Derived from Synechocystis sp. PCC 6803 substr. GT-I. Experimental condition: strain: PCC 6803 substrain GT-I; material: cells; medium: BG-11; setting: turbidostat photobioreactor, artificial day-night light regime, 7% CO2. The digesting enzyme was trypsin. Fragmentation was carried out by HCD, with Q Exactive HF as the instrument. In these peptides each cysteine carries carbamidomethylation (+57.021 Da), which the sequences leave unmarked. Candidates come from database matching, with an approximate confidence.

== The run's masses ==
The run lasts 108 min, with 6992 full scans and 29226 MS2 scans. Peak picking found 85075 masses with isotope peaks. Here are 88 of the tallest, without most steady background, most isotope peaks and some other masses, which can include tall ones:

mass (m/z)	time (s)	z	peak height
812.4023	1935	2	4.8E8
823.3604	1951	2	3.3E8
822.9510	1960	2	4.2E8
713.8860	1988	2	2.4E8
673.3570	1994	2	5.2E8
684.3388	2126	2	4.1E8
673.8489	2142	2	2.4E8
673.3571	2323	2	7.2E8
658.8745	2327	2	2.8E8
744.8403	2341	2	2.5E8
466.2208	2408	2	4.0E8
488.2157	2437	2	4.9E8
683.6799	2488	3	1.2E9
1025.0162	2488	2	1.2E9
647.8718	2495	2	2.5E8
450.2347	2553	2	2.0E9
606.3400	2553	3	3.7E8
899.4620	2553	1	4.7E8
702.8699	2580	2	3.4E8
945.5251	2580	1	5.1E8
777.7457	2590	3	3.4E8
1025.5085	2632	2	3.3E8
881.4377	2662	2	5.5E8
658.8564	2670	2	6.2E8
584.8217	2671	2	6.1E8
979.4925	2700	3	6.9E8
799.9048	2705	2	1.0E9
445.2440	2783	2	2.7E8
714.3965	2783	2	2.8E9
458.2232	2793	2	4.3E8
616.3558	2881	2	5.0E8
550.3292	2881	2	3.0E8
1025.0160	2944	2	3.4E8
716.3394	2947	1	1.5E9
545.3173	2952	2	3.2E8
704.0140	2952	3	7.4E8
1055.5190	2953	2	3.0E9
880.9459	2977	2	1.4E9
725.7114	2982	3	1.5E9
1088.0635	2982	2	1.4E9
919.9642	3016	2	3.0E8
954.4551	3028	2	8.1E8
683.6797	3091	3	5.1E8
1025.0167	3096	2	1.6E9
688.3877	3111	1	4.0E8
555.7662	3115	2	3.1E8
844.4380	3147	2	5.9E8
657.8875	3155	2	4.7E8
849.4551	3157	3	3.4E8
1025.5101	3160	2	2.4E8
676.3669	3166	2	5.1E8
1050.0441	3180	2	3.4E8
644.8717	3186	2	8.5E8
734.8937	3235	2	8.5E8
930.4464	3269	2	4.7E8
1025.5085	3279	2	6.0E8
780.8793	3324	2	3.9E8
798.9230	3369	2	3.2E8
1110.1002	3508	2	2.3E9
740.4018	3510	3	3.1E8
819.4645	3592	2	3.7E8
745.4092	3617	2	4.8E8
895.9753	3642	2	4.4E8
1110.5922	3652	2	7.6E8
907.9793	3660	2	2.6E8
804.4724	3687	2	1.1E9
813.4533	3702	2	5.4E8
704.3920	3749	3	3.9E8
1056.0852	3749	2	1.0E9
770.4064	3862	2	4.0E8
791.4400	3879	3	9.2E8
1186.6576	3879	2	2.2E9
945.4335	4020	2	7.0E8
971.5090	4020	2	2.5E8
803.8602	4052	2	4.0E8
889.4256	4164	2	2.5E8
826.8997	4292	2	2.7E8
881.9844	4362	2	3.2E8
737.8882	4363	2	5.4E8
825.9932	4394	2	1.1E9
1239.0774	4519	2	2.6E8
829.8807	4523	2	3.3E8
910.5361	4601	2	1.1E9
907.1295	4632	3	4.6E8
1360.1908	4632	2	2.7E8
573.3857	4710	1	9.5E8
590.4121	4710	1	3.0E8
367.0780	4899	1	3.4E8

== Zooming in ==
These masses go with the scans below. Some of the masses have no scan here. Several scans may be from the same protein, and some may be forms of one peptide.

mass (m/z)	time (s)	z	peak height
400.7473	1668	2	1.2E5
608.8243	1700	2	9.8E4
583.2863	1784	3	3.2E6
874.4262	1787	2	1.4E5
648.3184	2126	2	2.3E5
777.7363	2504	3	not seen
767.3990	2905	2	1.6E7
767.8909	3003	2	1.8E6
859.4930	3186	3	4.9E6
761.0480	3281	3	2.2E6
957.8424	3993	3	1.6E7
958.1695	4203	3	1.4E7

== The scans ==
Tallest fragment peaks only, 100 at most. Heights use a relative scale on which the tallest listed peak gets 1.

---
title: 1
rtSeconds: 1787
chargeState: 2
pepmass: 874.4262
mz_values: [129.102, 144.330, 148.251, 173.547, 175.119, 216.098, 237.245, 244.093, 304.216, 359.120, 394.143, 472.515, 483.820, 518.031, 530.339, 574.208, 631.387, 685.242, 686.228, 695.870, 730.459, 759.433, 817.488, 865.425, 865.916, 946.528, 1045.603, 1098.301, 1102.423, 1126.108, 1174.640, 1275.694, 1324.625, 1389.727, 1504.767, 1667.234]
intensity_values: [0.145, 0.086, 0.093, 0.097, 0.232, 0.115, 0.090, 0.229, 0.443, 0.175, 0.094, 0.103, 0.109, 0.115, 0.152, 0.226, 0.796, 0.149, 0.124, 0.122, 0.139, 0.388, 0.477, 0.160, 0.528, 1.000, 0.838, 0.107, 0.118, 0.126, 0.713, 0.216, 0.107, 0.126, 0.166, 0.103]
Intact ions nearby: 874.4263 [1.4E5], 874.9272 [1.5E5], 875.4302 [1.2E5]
Best hit: DQDNTEVESVTGAVKR (99%)
Protein: Slr0962 protein (slr0962, P72852)
Assignments: 946.528 y9+ | 1045.603 y10+ | 631.387 y6+ | 1174.640 y11+ | 865.916 prec-NH3++ | 817.488 y8+ | 175.119 y1+ | 244.093 b2+ | 574.208 b5+ | 1275.694 y12+ | 359.120 b3+ | 1504.767 y14+ | 865.425 prec-H2O++ | 530.339 y5+ | 685.242 b6-H2O+ | 730.459 y7+ | 1389.727 y13+ | 686.228 b6-NH3+ | 216.098 a2+

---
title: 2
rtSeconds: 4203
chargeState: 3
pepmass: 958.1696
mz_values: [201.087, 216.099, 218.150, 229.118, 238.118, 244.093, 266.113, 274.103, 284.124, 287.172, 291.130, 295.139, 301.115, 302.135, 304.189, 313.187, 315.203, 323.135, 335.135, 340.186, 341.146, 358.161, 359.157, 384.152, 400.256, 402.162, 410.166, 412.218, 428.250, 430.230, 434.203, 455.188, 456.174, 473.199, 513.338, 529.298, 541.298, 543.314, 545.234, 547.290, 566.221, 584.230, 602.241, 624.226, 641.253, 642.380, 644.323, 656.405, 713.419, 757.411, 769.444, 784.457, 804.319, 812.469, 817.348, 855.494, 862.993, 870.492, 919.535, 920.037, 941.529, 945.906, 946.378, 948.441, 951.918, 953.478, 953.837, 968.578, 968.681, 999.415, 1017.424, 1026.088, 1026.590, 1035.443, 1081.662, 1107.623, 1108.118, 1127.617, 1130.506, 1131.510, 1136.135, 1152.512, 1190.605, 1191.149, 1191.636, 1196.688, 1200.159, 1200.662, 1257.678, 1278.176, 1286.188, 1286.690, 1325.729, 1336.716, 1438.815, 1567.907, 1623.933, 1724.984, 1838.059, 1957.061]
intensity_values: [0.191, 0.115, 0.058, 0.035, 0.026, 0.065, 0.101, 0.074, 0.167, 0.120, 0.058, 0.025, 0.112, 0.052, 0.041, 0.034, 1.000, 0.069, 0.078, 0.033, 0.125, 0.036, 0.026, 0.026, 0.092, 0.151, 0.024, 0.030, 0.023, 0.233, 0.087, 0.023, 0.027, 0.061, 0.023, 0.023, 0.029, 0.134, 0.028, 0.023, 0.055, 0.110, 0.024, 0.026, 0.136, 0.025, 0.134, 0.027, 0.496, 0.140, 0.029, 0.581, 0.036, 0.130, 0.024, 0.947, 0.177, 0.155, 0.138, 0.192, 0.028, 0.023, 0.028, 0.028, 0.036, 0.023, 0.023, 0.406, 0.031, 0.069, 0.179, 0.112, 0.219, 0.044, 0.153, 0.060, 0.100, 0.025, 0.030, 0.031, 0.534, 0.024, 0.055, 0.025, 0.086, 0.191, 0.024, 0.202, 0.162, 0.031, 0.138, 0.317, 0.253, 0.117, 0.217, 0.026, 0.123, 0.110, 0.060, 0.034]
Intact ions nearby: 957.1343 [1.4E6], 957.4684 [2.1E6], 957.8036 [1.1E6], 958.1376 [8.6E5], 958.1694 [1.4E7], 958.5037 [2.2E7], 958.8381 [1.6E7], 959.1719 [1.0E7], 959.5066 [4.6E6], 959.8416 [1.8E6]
Best hit: EATGNQ[Deamidated]GYNVITGKIEDLIAAGIIDPAK (95%)
Protein: Chaperonin GroEL 2 (groEL2, P22034)
Assignments: 315.203 y3+ | 855.494 y9+ | 784.457 y8+ | 1136.135 y22++ | 713.419 y7+ | 968.578 y10+ | 1286.690 y25++ M+1 | 1325.729 y13+ | 430.230 y4+ | 1026.590 y20++ M+1 | 1438.815 y14+ | 1200.662 y23++ | 920.037 y18++ M+1 | 201.087 b2+ | 1196.688 y12+ | 1017.424 b10-H2O+ | 862.993 y17++ | 284.124 b3-H2O+ | 1257.678 y24++ | 1081.662 y11+ | 402.162 TGNQ[Deamidated] internal | 1286.188 y25++ | 919.535 y18++ | 641.253 b7-H2O+ | 543.314 y5+ | 812.469 y16++ | 341.146 b4-H2O+ | 1623.933 y16+ | 287.172 TGK internal | 1336.716 y26++ | 216.099 NQ[Deamidated]-CO internal | 1026.088 y20++ | 301.115 GNQ[Deamidated] internal | 584.230 b6-H2O+ | 1724.984 y17+ | 1108.118 y21++ M+1 | 400.256 ITGK internal | 434.203 GYNV internal | 335.135 GYN internal | 244.093 NQ[Deamidated] internal | 473.199 b5+ | 1107.623 y21++ | 1838.059 y18+ | 218.150 y2+ | 302.135 b3+ | 1035.443 b10+ | 358.161 IED internal | 804.319 b8-H2O+ | 229.118 DL internal | 313.187 IAAG internal | 1131.510 b11-H2O+ M+1 | 1130.506 b11-H2O+ | 412.218 y4-H2O+ | 456.174 b5-NH3+ | 359.157 b4+ | 1127.617 y22-NH3++ | 602.241 b6+ | 455.188 b5-H2O+ | 428.250 y9++

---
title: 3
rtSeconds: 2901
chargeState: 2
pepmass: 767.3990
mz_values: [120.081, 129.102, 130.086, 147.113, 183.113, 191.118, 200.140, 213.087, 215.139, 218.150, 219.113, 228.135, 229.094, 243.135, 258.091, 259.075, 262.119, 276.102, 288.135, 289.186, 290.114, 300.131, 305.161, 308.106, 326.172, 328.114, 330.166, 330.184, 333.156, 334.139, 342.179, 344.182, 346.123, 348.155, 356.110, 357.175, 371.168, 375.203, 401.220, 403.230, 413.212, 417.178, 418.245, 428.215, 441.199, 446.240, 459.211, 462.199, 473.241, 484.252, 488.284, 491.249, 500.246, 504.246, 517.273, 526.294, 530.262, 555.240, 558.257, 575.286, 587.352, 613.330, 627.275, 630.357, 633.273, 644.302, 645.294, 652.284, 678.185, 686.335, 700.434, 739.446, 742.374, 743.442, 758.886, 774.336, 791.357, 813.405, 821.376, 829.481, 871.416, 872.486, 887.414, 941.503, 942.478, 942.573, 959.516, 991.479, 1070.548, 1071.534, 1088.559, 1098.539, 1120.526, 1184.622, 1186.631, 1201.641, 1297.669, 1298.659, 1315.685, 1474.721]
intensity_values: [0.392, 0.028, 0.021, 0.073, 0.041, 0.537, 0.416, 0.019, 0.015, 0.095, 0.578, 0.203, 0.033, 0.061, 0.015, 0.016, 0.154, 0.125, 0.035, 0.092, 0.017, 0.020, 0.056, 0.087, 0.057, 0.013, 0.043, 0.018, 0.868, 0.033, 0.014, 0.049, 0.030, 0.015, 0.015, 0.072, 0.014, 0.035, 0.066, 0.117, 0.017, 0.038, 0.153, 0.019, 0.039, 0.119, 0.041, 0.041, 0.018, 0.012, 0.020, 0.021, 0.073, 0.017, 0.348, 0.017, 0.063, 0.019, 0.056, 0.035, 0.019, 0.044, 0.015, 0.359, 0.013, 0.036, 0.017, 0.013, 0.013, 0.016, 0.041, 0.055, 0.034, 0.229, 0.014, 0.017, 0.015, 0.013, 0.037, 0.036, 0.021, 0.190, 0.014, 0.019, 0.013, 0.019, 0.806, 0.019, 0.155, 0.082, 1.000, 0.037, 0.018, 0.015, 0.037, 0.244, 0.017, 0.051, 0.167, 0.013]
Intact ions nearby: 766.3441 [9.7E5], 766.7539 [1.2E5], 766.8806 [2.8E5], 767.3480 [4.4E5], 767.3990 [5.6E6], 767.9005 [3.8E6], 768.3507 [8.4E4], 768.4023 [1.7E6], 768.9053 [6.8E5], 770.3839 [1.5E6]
Best hit: AFNIESEIINNAAK (99%)
Protein: Anti-sigma factor antagonist (slr1859, P73609)
Assignments: 1088.559 y10+ | 333.156 b3+ | 959.516 y9+ | 219.113 b2+ | 191.118 a2+ | 200.140 y2-H2O+ | 120.081 immonium F | 630.357 y6+ | 517.273 y5+ | 1201.641 y11+ | 743.442 y7+ | 228.135 NI internal | 872.486 y8+ | 1315.685 y12+ | 1070.548 y10-H2O+ | 262.119 FN internal | 418.245 a4+ | 446.240 b4+ | 403.230 y4+ | 218.150 y2+ | 289.186 y3+ | 1071.534 y10-NH3+ | 147.113 y1+ | 500.246 y5-NH3+ | 357.175 NIE internal | 243.135 IE internal | 558.257 b5-NH3+ | 305.161 a3+ | 613.330 y6-NH3+ | 330.166 IES internal | 459.211 IESE internal | 644.302 b6-H2O+ | 575.286 b5+ | 375.203 FNI internal | 229.094 NN internal | 346.123 ESE internal | 129.102 y1-H2O+ | 130.086 y1-NH3+ | 300.131 NNA internal | 941.503 y9-H2O+ | 774.336 b7-NH3+ | 1297.669 y12-H2O+ | 645.294 b6-NH3+ | 413.212 INNA internal | 504.246 FNIE internal | 1184.622 y11-NH3+ | 215.139 IE-CO internal | 791.357 b7+ | 758.886 prec-NH3++ | 887.414 b8-NH3+ | 342.179 INN internal | 371.168 NNAA internal | 328.114 ESE-H2O internal

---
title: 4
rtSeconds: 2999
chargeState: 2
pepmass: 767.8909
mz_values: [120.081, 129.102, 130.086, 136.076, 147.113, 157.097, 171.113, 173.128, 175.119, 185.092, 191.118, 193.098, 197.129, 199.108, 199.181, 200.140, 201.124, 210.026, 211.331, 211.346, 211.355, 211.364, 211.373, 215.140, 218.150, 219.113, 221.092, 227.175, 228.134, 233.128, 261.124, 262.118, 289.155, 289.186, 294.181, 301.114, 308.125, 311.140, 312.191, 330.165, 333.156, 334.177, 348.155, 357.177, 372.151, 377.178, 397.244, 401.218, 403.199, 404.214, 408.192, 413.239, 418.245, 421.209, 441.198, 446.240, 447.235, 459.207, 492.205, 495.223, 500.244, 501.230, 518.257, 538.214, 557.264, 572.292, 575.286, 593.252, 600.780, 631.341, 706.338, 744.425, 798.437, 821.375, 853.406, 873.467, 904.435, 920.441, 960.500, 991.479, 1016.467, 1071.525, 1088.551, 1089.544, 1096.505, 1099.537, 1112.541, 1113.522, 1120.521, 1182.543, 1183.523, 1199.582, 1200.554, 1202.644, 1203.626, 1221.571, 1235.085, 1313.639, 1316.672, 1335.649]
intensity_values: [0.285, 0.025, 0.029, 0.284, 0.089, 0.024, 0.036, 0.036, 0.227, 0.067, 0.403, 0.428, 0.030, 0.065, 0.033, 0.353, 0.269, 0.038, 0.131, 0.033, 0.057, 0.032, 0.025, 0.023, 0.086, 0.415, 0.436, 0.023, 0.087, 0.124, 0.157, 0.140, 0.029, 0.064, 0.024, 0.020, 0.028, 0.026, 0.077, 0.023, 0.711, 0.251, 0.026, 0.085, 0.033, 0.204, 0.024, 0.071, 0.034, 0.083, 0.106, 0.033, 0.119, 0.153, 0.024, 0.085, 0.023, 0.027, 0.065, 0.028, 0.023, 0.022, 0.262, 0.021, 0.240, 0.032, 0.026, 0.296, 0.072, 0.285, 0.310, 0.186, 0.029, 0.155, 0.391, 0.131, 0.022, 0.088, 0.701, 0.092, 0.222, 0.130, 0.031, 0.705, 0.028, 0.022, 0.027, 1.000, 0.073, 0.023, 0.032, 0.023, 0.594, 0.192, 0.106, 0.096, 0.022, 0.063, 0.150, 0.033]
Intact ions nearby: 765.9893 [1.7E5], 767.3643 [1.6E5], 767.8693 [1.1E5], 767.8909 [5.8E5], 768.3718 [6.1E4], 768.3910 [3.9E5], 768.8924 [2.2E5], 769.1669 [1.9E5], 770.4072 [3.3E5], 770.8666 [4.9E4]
Against scan 3, this peptide measures about 0.98 Da heavier. Shared peaks include scan 3's b2+, b3+, b4+, b5+, y1+, y2+ and y3+. Moved by the same mass: that scan's y4+ to 404.214, y5+ to 518.257, y6+ to 631.341, y7+ to 744.425, y8+ to 873.467.
Best hit: AFNIESEIINN[Deamidated]AAK (98%)
Protein: Anti-sigma factor antagonist (slr1859, P73609)
Assignments: 333.156 b3+ | 1089.544 y10+ | 960.500 y9+ | 219.113 b2+ | 191.118 a2+ | 200.140 y2-H2O+ | 120.081 immonium F | 631.341 y6+ | 201.124 y2-NH3+ | 518.257 y5+ | 744.425 y7+ | 1316.672 y12+ | 262.118 FN internal | 873.467 y8+ | 1071.525 y10-H2O+ | 418.245 a4+ | 147.113 y1+ | 228.134 NI internal | 218.150 y2+ | 446.240 b4+ | 357.177 NIE internal | 404.214 y4+ | 289.186 y3+ | 199.181 II-CO internal | 372.151 NN[Deamidated]AA internal | 130.086 y1-NH3+ | 459.207 IESE internal | 575.286 b5+ | 129.102 y1-H2O+ | 330.165 IES internal | 227.175 II internal | 501.230 y5-NH3+ | 904.435 b8+ | 301.114 NN[Deamidated]A internal

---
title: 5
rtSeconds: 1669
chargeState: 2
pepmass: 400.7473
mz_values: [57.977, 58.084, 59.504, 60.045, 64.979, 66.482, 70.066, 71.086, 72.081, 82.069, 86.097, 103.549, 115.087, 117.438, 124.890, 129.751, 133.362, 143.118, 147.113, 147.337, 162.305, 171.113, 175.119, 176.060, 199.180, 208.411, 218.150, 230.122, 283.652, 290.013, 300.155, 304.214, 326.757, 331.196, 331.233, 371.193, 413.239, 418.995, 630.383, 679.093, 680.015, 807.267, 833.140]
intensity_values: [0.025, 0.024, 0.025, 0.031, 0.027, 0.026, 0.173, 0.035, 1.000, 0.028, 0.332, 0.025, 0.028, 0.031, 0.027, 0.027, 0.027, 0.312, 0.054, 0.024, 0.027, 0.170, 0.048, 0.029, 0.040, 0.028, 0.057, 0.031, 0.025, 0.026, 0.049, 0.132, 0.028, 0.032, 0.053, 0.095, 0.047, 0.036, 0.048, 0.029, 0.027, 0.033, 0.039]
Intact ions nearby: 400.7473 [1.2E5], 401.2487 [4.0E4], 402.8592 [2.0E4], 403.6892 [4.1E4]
Best hit: VAADIIAK (85%)
Protein: Chaperonin GroEL 2 (groEL2, P22034)
Assignments: 72.081 immonium V | 86.097 immonium L/I | 143.118 a2+ | 171.113 b2+ | 371.193 AADI internal | 218.150 y2+ | 147.113 y1+ | 331.233 y3+ | 300.155 ADI internal | 630.383 y6+ | 413.239 ADII internal

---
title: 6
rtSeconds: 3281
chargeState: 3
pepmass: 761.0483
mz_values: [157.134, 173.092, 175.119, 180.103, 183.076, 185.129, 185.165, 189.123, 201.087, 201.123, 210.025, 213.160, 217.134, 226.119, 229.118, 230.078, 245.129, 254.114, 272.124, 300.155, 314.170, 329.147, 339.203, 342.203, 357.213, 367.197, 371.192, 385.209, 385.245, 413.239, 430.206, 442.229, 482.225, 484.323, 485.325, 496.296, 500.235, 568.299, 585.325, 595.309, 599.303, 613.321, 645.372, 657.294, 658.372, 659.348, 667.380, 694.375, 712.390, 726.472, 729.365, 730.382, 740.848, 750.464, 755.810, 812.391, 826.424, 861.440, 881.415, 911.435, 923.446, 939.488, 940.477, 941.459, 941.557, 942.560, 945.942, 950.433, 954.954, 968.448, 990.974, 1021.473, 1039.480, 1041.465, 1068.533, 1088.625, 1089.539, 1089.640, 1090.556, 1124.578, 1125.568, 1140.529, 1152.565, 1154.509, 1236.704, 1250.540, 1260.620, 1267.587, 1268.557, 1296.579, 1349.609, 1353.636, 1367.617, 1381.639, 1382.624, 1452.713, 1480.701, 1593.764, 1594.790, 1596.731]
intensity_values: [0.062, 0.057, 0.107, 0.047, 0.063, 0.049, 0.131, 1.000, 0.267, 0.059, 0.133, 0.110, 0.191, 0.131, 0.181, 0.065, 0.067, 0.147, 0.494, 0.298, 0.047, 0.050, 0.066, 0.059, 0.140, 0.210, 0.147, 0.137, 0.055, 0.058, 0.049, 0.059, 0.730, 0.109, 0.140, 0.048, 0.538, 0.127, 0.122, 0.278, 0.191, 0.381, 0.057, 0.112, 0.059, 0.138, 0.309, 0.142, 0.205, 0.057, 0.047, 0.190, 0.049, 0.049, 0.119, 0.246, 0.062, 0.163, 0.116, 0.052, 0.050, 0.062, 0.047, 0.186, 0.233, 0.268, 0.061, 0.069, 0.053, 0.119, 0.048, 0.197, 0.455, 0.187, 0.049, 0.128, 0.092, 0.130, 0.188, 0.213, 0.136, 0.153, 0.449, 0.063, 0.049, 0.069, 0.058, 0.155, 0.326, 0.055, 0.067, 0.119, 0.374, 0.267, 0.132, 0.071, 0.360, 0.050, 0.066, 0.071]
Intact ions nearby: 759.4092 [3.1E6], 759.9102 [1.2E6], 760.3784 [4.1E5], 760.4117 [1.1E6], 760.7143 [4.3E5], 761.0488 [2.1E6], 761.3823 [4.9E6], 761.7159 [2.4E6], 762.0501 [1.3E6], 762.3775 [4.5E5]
Best hit: LRDLFTDLDVNDMANLQER selected as M+3 (55%)
Protein: Phosphoenolpyruvate synthase (ppsA, Q55905), if the peptide is right
Assignments: 730.382 y6+ | 861.440 b7+ | 659.348 y5+ | 175.119 y1+ | 1089.539 b9+ | 645.372 b5+

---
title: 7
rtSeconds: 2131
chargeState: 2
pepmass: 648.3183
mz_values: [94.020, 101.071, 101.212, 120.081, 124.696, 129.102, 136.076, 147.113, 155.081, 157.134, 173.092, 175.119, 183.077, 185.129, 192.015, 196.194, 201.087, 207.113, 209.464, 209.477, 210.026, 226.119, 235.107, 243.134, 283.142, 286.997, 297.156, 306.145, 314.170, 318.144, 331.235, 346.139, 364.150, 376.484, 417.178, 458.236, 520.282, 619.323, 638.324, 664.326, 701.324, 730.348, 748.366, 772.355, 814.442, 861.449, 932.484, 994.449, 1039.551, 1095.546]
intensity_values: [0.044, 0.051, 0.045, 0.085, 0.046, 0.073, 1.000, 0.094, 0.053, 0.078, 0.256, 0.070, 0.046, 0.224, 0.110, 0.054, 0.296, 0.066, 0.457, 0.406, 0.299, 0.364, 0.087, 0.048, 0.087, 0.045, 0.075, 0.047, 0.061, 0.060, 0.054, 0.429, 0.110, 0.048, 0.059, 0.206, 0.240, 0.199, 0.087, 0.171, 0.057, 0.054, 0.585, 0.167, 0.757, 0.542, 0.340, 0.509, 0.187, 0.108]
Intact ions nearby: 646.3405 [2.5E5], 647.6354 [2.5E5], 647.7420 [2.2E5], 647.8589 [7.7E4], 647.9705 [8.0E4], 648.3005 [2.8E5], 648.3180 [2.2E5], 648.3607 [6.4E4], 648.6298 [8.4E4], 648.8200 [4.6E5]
Best hit: EAYALECQALK (99%)
Protein: Phosphoenolpyruvate synthase (ppsA, Q55905)
Assignments: 136.076 immonium Y | 748.366 y6+ | 861.449 y7+ | 346.139 b3-H2O+ | 932.484 y8+ | 201.087 b2+ | 173.092 a2+ | 185.129 AL internal | 458.236 y8-NH3++ | 619.323 y5+ | 364.150 b3+ | 1095.546 y9+ | 147.113 y1+ | 235.107 AY internal | 157.134 AL-CO internal | 129.102 y1-H2O+ | 207.113 AY-CO internal | 314.170 ALE internal | 417.178 b4-H2O+ | 730.348 y6-H2O+ | 331.235 y3+ | 101.071 immonium Q | 243.134 LE internal | 306.145 AYA internal | 183.077 b2-H2O+

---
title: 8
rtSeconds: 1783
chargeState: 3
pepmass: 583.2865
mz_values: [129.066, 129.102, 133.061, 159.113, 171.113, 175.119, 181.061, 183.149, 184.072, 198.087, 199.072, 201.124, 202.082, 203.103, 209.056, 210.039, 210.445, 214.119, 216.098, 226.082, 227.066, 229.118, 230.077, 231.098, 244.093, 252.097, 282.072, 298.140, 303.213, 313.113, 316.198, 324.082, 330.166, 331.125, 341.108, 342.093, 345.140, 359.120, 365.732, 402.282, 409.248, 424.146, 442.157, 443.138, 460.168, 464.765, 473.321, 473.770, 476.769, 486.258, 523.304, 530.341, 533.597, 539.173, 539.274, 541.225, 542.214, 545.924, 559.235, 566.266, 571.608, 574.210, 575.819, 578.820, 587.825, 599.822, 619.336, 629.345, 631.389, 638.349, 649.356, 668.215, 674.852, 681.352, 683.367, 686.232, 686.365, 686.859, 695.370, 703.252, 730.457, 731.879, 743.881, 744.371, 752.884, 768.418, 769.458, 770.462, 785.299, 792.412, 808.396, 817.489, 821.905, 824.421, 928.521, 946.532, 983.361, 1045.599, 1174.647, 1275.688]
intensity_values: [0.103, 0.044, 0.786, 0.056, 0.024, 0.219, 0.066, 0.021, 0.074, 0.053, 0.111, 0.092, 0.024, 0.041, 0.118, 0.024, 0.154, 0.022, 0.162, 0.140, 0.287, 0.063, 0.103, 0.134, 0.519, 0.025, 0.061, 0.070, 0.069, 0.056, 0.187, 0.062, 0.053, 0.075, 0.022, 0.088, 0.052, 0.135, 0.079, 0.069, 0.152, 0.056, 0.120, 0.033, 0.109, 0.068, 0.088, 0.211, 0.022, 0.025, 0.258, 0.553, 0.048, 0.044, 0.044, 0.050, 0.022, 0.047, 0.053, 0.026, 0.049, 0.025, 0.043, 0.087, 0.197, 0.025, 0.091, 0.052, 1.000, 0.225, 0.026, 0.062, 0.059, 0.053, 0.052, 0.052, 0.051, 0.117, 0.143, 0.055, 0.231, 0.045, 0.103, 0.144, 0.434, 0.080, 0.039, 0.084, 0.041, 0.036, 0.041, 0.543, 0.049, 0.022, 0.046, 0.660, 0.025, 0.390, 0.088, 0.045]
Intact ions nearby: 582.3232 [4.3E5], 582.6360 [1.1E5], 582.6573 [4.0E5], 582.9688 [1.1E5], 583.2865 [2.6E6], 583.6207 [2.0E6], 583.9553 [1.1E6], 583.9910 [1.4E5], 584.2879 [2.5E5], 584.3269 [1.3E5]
The same neutral mass as scan 1, at another charge and at about the same time. The peaks in common include that scan's y5+, y6+, y7+, y8+, y9+, y10+, y11+ and y12+.
Best hit: DQDNTEVESVTGAVKR (99%)
Protein: Slr0962 protein (slr0962, P72852)
Assignments: 631.389 y6+ | 946.532 y9+ | 530.341 y5+ | 817.489 y8+ | 244.093 b2+ | 752.884 y14++ | 1045.599 y10+ | 227.066 b2-NH3+ | 523.304 y10++ | 730.457 y7+ | 638.349 y12++ | 175.119 y1+ | 473.770 y9++ | 587.825 y11++ | 316.198 y6++ | 216.098 a2+ | 409.248 y8++ | 744.371 y14-NH3++ | 695.370 y13++ | 226.082 b2-H2O+ | 359.120 b3+ | 231.098 TE internal | 686.859 y13-NH3++ | 460.168 DNTE internal | 129.066 GA internal | 230.077 DN internal | 743.881 y14-H2O++ | 201.124 VT internal | 473.321 y4+ | 1174.647 y11+ | 342.093 b3-NH3+ | 578.820 y11-H2O++ | 365.732 y7++ | 331.125 a3+ | 303.213 y2+ | 402.282 y3+ | 464.765 y9-H2O++ | 229.118 EV internal | 703.252 b6+ | 330.166 TEV internal | 686.232 b6-NH3+ | 345.140 NTE internal | 629.345 y12-H2O++ | 686.365 y13-H2O++ | 928.521 y9-H2O+ | 1275.688 y12+ | 203.103 TE-CO internal | 785.299 b7-NH3+ | 808.396 y15-NH3++ | 574.210 b5+ | 202.082 DN-CO internal | 171.113 AV internal | 341.108 b3-H2O+

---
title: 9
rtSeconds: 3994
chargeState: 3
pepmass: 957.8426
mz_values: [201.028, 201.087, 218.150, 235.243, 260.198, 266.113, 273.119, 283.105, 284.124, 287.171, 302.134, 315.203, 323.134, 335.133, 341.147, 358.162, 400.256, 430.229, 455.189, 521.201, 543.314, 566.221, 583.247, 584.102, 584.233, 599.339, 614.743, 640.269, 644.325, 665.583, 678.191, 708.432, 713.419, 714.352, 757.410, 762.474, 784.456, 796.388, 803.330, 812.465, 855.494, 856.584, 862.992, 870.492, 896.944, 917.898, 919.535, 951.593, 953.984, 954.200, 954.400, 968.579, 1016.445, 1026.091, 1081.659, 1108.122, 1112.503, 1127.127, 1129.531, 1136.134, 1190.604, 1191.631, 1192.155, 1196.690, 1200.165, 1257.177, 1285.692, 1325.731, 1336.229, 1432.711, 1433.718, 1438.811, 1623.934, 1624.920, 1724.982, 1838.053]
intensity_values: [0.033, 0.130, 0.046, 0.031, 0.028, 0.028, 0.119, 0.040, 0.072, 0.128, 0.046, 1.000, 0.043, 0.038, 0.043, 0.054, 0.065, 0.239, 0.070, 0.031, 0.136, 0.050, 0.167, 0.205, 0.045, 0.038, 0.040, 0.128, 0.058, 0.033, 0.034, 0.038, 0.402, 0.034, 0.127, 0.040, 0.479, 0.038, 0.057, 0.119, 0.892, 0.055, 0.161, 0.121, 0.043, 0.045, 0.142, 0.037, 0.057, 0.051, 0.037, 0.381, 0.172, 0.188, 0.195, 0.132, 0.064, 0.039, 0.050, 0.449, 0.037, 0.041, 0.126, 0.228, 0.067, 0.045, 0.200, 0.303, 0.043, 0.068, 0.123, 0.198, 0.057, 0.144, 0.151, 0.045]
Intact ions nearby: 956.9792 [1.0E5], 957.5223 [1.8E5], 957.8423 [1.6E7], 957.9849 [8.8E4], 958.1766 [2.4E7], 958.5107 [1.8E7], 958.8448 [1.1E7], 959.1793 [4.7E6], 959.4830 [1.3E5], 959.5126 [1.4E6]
Compared with scan 2, the neutral mass is about 0.98 Da lighter. Shared peaks include scan 2's y16+, y16++, y17+, y17++, y18+, y18++, y20++ and y22++. Shifted by that mass, divided by the ion's charge: scan 2's y23++ to 1200.165, y24++ to 1257.177, y25++ to 1285.692, y26++ to 1336.229.
Best hit: EATGNQGYNVITGKIEDLIAAGIIDPAK (99%)
Protein: Chaperonin GroEL 2 (groEL2, P22034)
Assignments: 315.203 y3+ | 855.494 y9+ | 784.456 y8+ | 1136.134 y22++ | 713.419 y7+ | 968.579 y10+ | 1325.731 y13+ | 430.229 y4+ | 1196.690 y12+ | 1285.692 y25++ | 1438.811 y14+ | 1081.659 y11+ | 1026.091 y20++ | 1016.445 b10-H2O+ | 583.247 b6-H2O+ | 862.992 y17++ | 1724.982 y17+ | 919.535 y18++ | 543.314 y5+ | 201.087 b2+ | 287.171 TGK internal | 640.269 b7-H2O+ | 812.465 y16++ | 273.119 TGN internal | 284.124 b3-H2O+ | 455.189 b5-H2O+ | 1200.165 y23++ | 400.256 ITGK internal | 803.330 b8-H2O+ | 1623.934 y16+ | 358.162 IED internal | 1129.531 b11-H2O+ | 218.150 y2+ | 302.134 b3+ | 1257.177 y24++ | 1838.053 y18+ | 584.233 b6-NH3+ | 341.147 b4-H2O+ | 1336.229 y26++ | 1127.127 y22-H2O++ | 335.133 GYN internal

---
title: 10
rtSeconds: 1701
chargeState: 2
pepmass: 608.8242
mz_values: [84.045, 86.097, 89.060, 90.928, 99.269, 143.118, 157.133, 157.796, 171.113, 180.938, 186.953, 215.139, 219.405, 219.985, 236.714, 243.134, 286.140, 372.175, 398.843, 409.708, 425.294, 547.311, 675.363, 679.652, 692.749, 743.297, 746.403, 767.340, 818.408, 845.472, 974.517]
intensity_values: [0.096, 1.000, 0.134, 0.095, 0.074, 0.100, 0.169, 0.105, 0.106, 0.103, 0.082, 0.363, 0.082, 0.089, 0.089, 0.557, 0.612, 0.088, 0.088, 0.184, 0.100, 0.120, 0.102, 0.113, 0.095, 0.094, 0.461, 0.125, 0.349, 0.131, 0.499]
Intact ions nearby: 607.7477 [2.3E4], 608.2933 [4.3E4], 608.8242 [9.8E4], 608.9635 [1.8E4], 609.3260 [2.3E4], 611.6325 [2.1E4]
Best hit: IEEVAQAEISK (99%)
Protein: Anti-sigma factor antagonist (slr1859, P73609)
Assignments: 86.097 immonium L/I | 243.134 b2+ | 974.517 y9+ | 746.403 y7+ | 215.139 a2+ | 845.472 y8+ | 547.311 y5+ | 171.113 VA internal | 675.363 y6+ | 143.118 VA-CO internal | 84.045 immonium E-H2O | 372.175 b3+

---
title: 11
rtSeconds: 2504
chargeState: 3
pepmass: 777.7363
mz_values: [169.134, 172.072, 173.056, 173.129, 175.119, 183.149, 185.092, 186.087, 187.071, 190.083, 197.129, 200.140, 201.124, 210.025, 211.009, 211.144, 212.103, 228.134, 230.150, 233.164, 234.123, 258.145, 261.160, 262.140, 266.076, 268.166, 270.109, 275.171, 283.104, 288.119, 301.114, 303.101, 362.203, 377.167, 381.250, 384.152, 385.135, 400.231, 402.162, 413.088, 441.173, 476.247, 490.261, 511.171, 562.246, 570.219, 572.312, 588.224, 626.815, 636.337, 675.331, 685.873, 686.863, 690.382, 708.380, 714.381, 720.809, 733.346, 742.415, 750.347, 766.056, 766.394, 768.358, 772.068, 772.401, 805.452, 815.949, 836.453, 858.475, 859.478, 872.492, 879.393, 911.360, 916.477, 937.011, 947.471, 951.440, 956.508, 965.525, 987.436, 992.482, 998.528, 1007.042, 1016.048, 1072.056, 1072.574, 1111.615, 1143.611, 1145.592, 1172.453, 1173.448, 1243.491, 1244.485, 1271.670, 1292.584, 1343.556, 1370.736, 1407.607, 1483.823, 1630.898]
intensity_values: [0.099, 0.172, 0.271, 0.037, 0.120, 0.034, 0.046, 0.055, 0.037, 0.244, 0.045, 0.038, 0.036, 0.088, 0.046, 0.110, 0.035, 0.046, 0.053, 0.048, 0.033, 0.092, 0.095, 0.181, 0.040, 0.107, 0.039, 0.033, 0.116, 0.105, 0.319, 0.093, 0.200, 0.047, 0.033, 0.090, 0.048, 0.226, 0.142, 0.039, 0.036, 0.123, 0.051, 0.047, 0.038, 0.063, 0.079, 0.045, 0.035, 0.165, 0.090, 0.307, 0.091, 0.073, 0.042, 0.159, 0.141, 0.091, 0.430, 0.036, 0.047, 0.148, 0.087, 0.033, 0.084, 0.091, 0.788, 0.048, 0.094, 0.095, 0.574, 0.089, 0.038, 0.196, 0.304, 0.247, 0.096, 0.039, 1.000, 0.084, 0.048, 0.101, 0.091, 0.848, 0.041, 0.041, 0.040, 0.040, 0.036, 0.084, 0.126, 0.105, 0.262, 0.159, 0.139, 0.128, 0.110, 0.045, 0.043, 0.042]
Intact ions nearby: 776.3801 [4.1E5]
Best hit: DGQTGELFIVQARPETVQSQK (99%)
Protein: Phosphoenolpyruvate synthase (ppsA, Q55905)
Assignments: 965.525 y17++ | 1016.048 y18++ | 815.949 y14++ | 872.492 y15++ | 742.415 y13++ | 301.114 b3+ | 685.873 y12++ | 937.011 y16++ | 173.056 b2+ | 362.203 y3+ | 916.477 y8+ | 636.337 y11++ | 1271.670 y11+ | 402.162 b4+ | 283.104 b3-H2O+ | 1370.736 y12+ | 288.119 TGE internal | 261.160 LF internal | 258.145 y2-NH3+ | 1007.042 y18-H2O++ | 384.152 b4-H2O+ | 772.401 prec-NH3+++ M+1 | 572.312 y10++ | 690.382 y6+ | 570.219 b6-H2O+ | 186.087 GQ internal | 490.261 y4+ | 233.164 LF-CO internal | 385.135 b4-NH3+ | 228.134 VQ internal | 588.224 b6+ | 1483.823 y13+ | 1630.898 y14+ | 1072.574 y9+ | 1143.611 y10+ | 270.109 TGE-H2O internal | 200.140 VQ-CO internal | 173.129 TV-CO internal | 187.071 GE internal | 201.124 TV internal | 441.173 b5-H2O+ | 772.068 prec-NH3+++ | 275.171 y2+

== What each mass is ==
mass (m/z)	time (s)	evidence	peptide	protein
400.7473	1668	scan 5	VAADIIAK	groEL2
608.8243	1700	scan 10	IEEVAQAEISK	Anti-sigma factor antagonist (P73609)
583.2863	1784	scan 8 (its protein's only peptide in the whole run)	DQDNTEVESVTGAVKR	Slr0962 protein (P72852) (rests on one peptide)
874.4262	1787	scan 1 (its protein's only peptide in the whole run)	DQDNTEVESVTGAVKR	Slr0962 protein (P72852) (rests on one peptide)
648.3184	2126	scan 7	EAYALECQALK	ppsA
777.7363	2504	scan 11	DGQTGELFIVQARPETVQSQK	ppsA
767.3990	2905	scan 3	AFNIESEIINNAAK	Anti-sigma factor antagonist (P73609)
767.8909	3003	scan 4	AFNIESEIINN[Deamidated]AAK	Anti-sigma factor antagonist (P73609)
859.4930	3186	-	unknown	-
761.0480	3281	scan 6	LRDLFTDLDVNDMANLQER selected as M+3 (uncertain)	ppsA, if the peptide is right
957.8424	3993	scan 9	EATGNQGYNVITGKIEDLIAAGIIDPAK	groEL2
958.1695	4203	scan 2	EATGNQ[Deamidated]GYNVITGKIEDLIAAGIIDPAK	groEL2

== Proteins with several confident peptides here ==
- Scans 2, 5 and 9: 2 peptides of Chaperonin GroEL 2 (groEL2, P22034). These scans cover residues 440-447 and 473-500 of its 552 residues.
- Scans 3, 4 and 10: 2 peptides of Anti-sigma factor antagonist (slr1859, P73609). These scans cover residues 2-15 and 34-44 of its 108 residues.
- Scans 7 and 11: 2 peptides of Phosphoenolpyruvate synthase (ppsA, Q55905). These scans cover residues 343-363 and 643-653 of its 818 residues. Scan 6 may belong here too.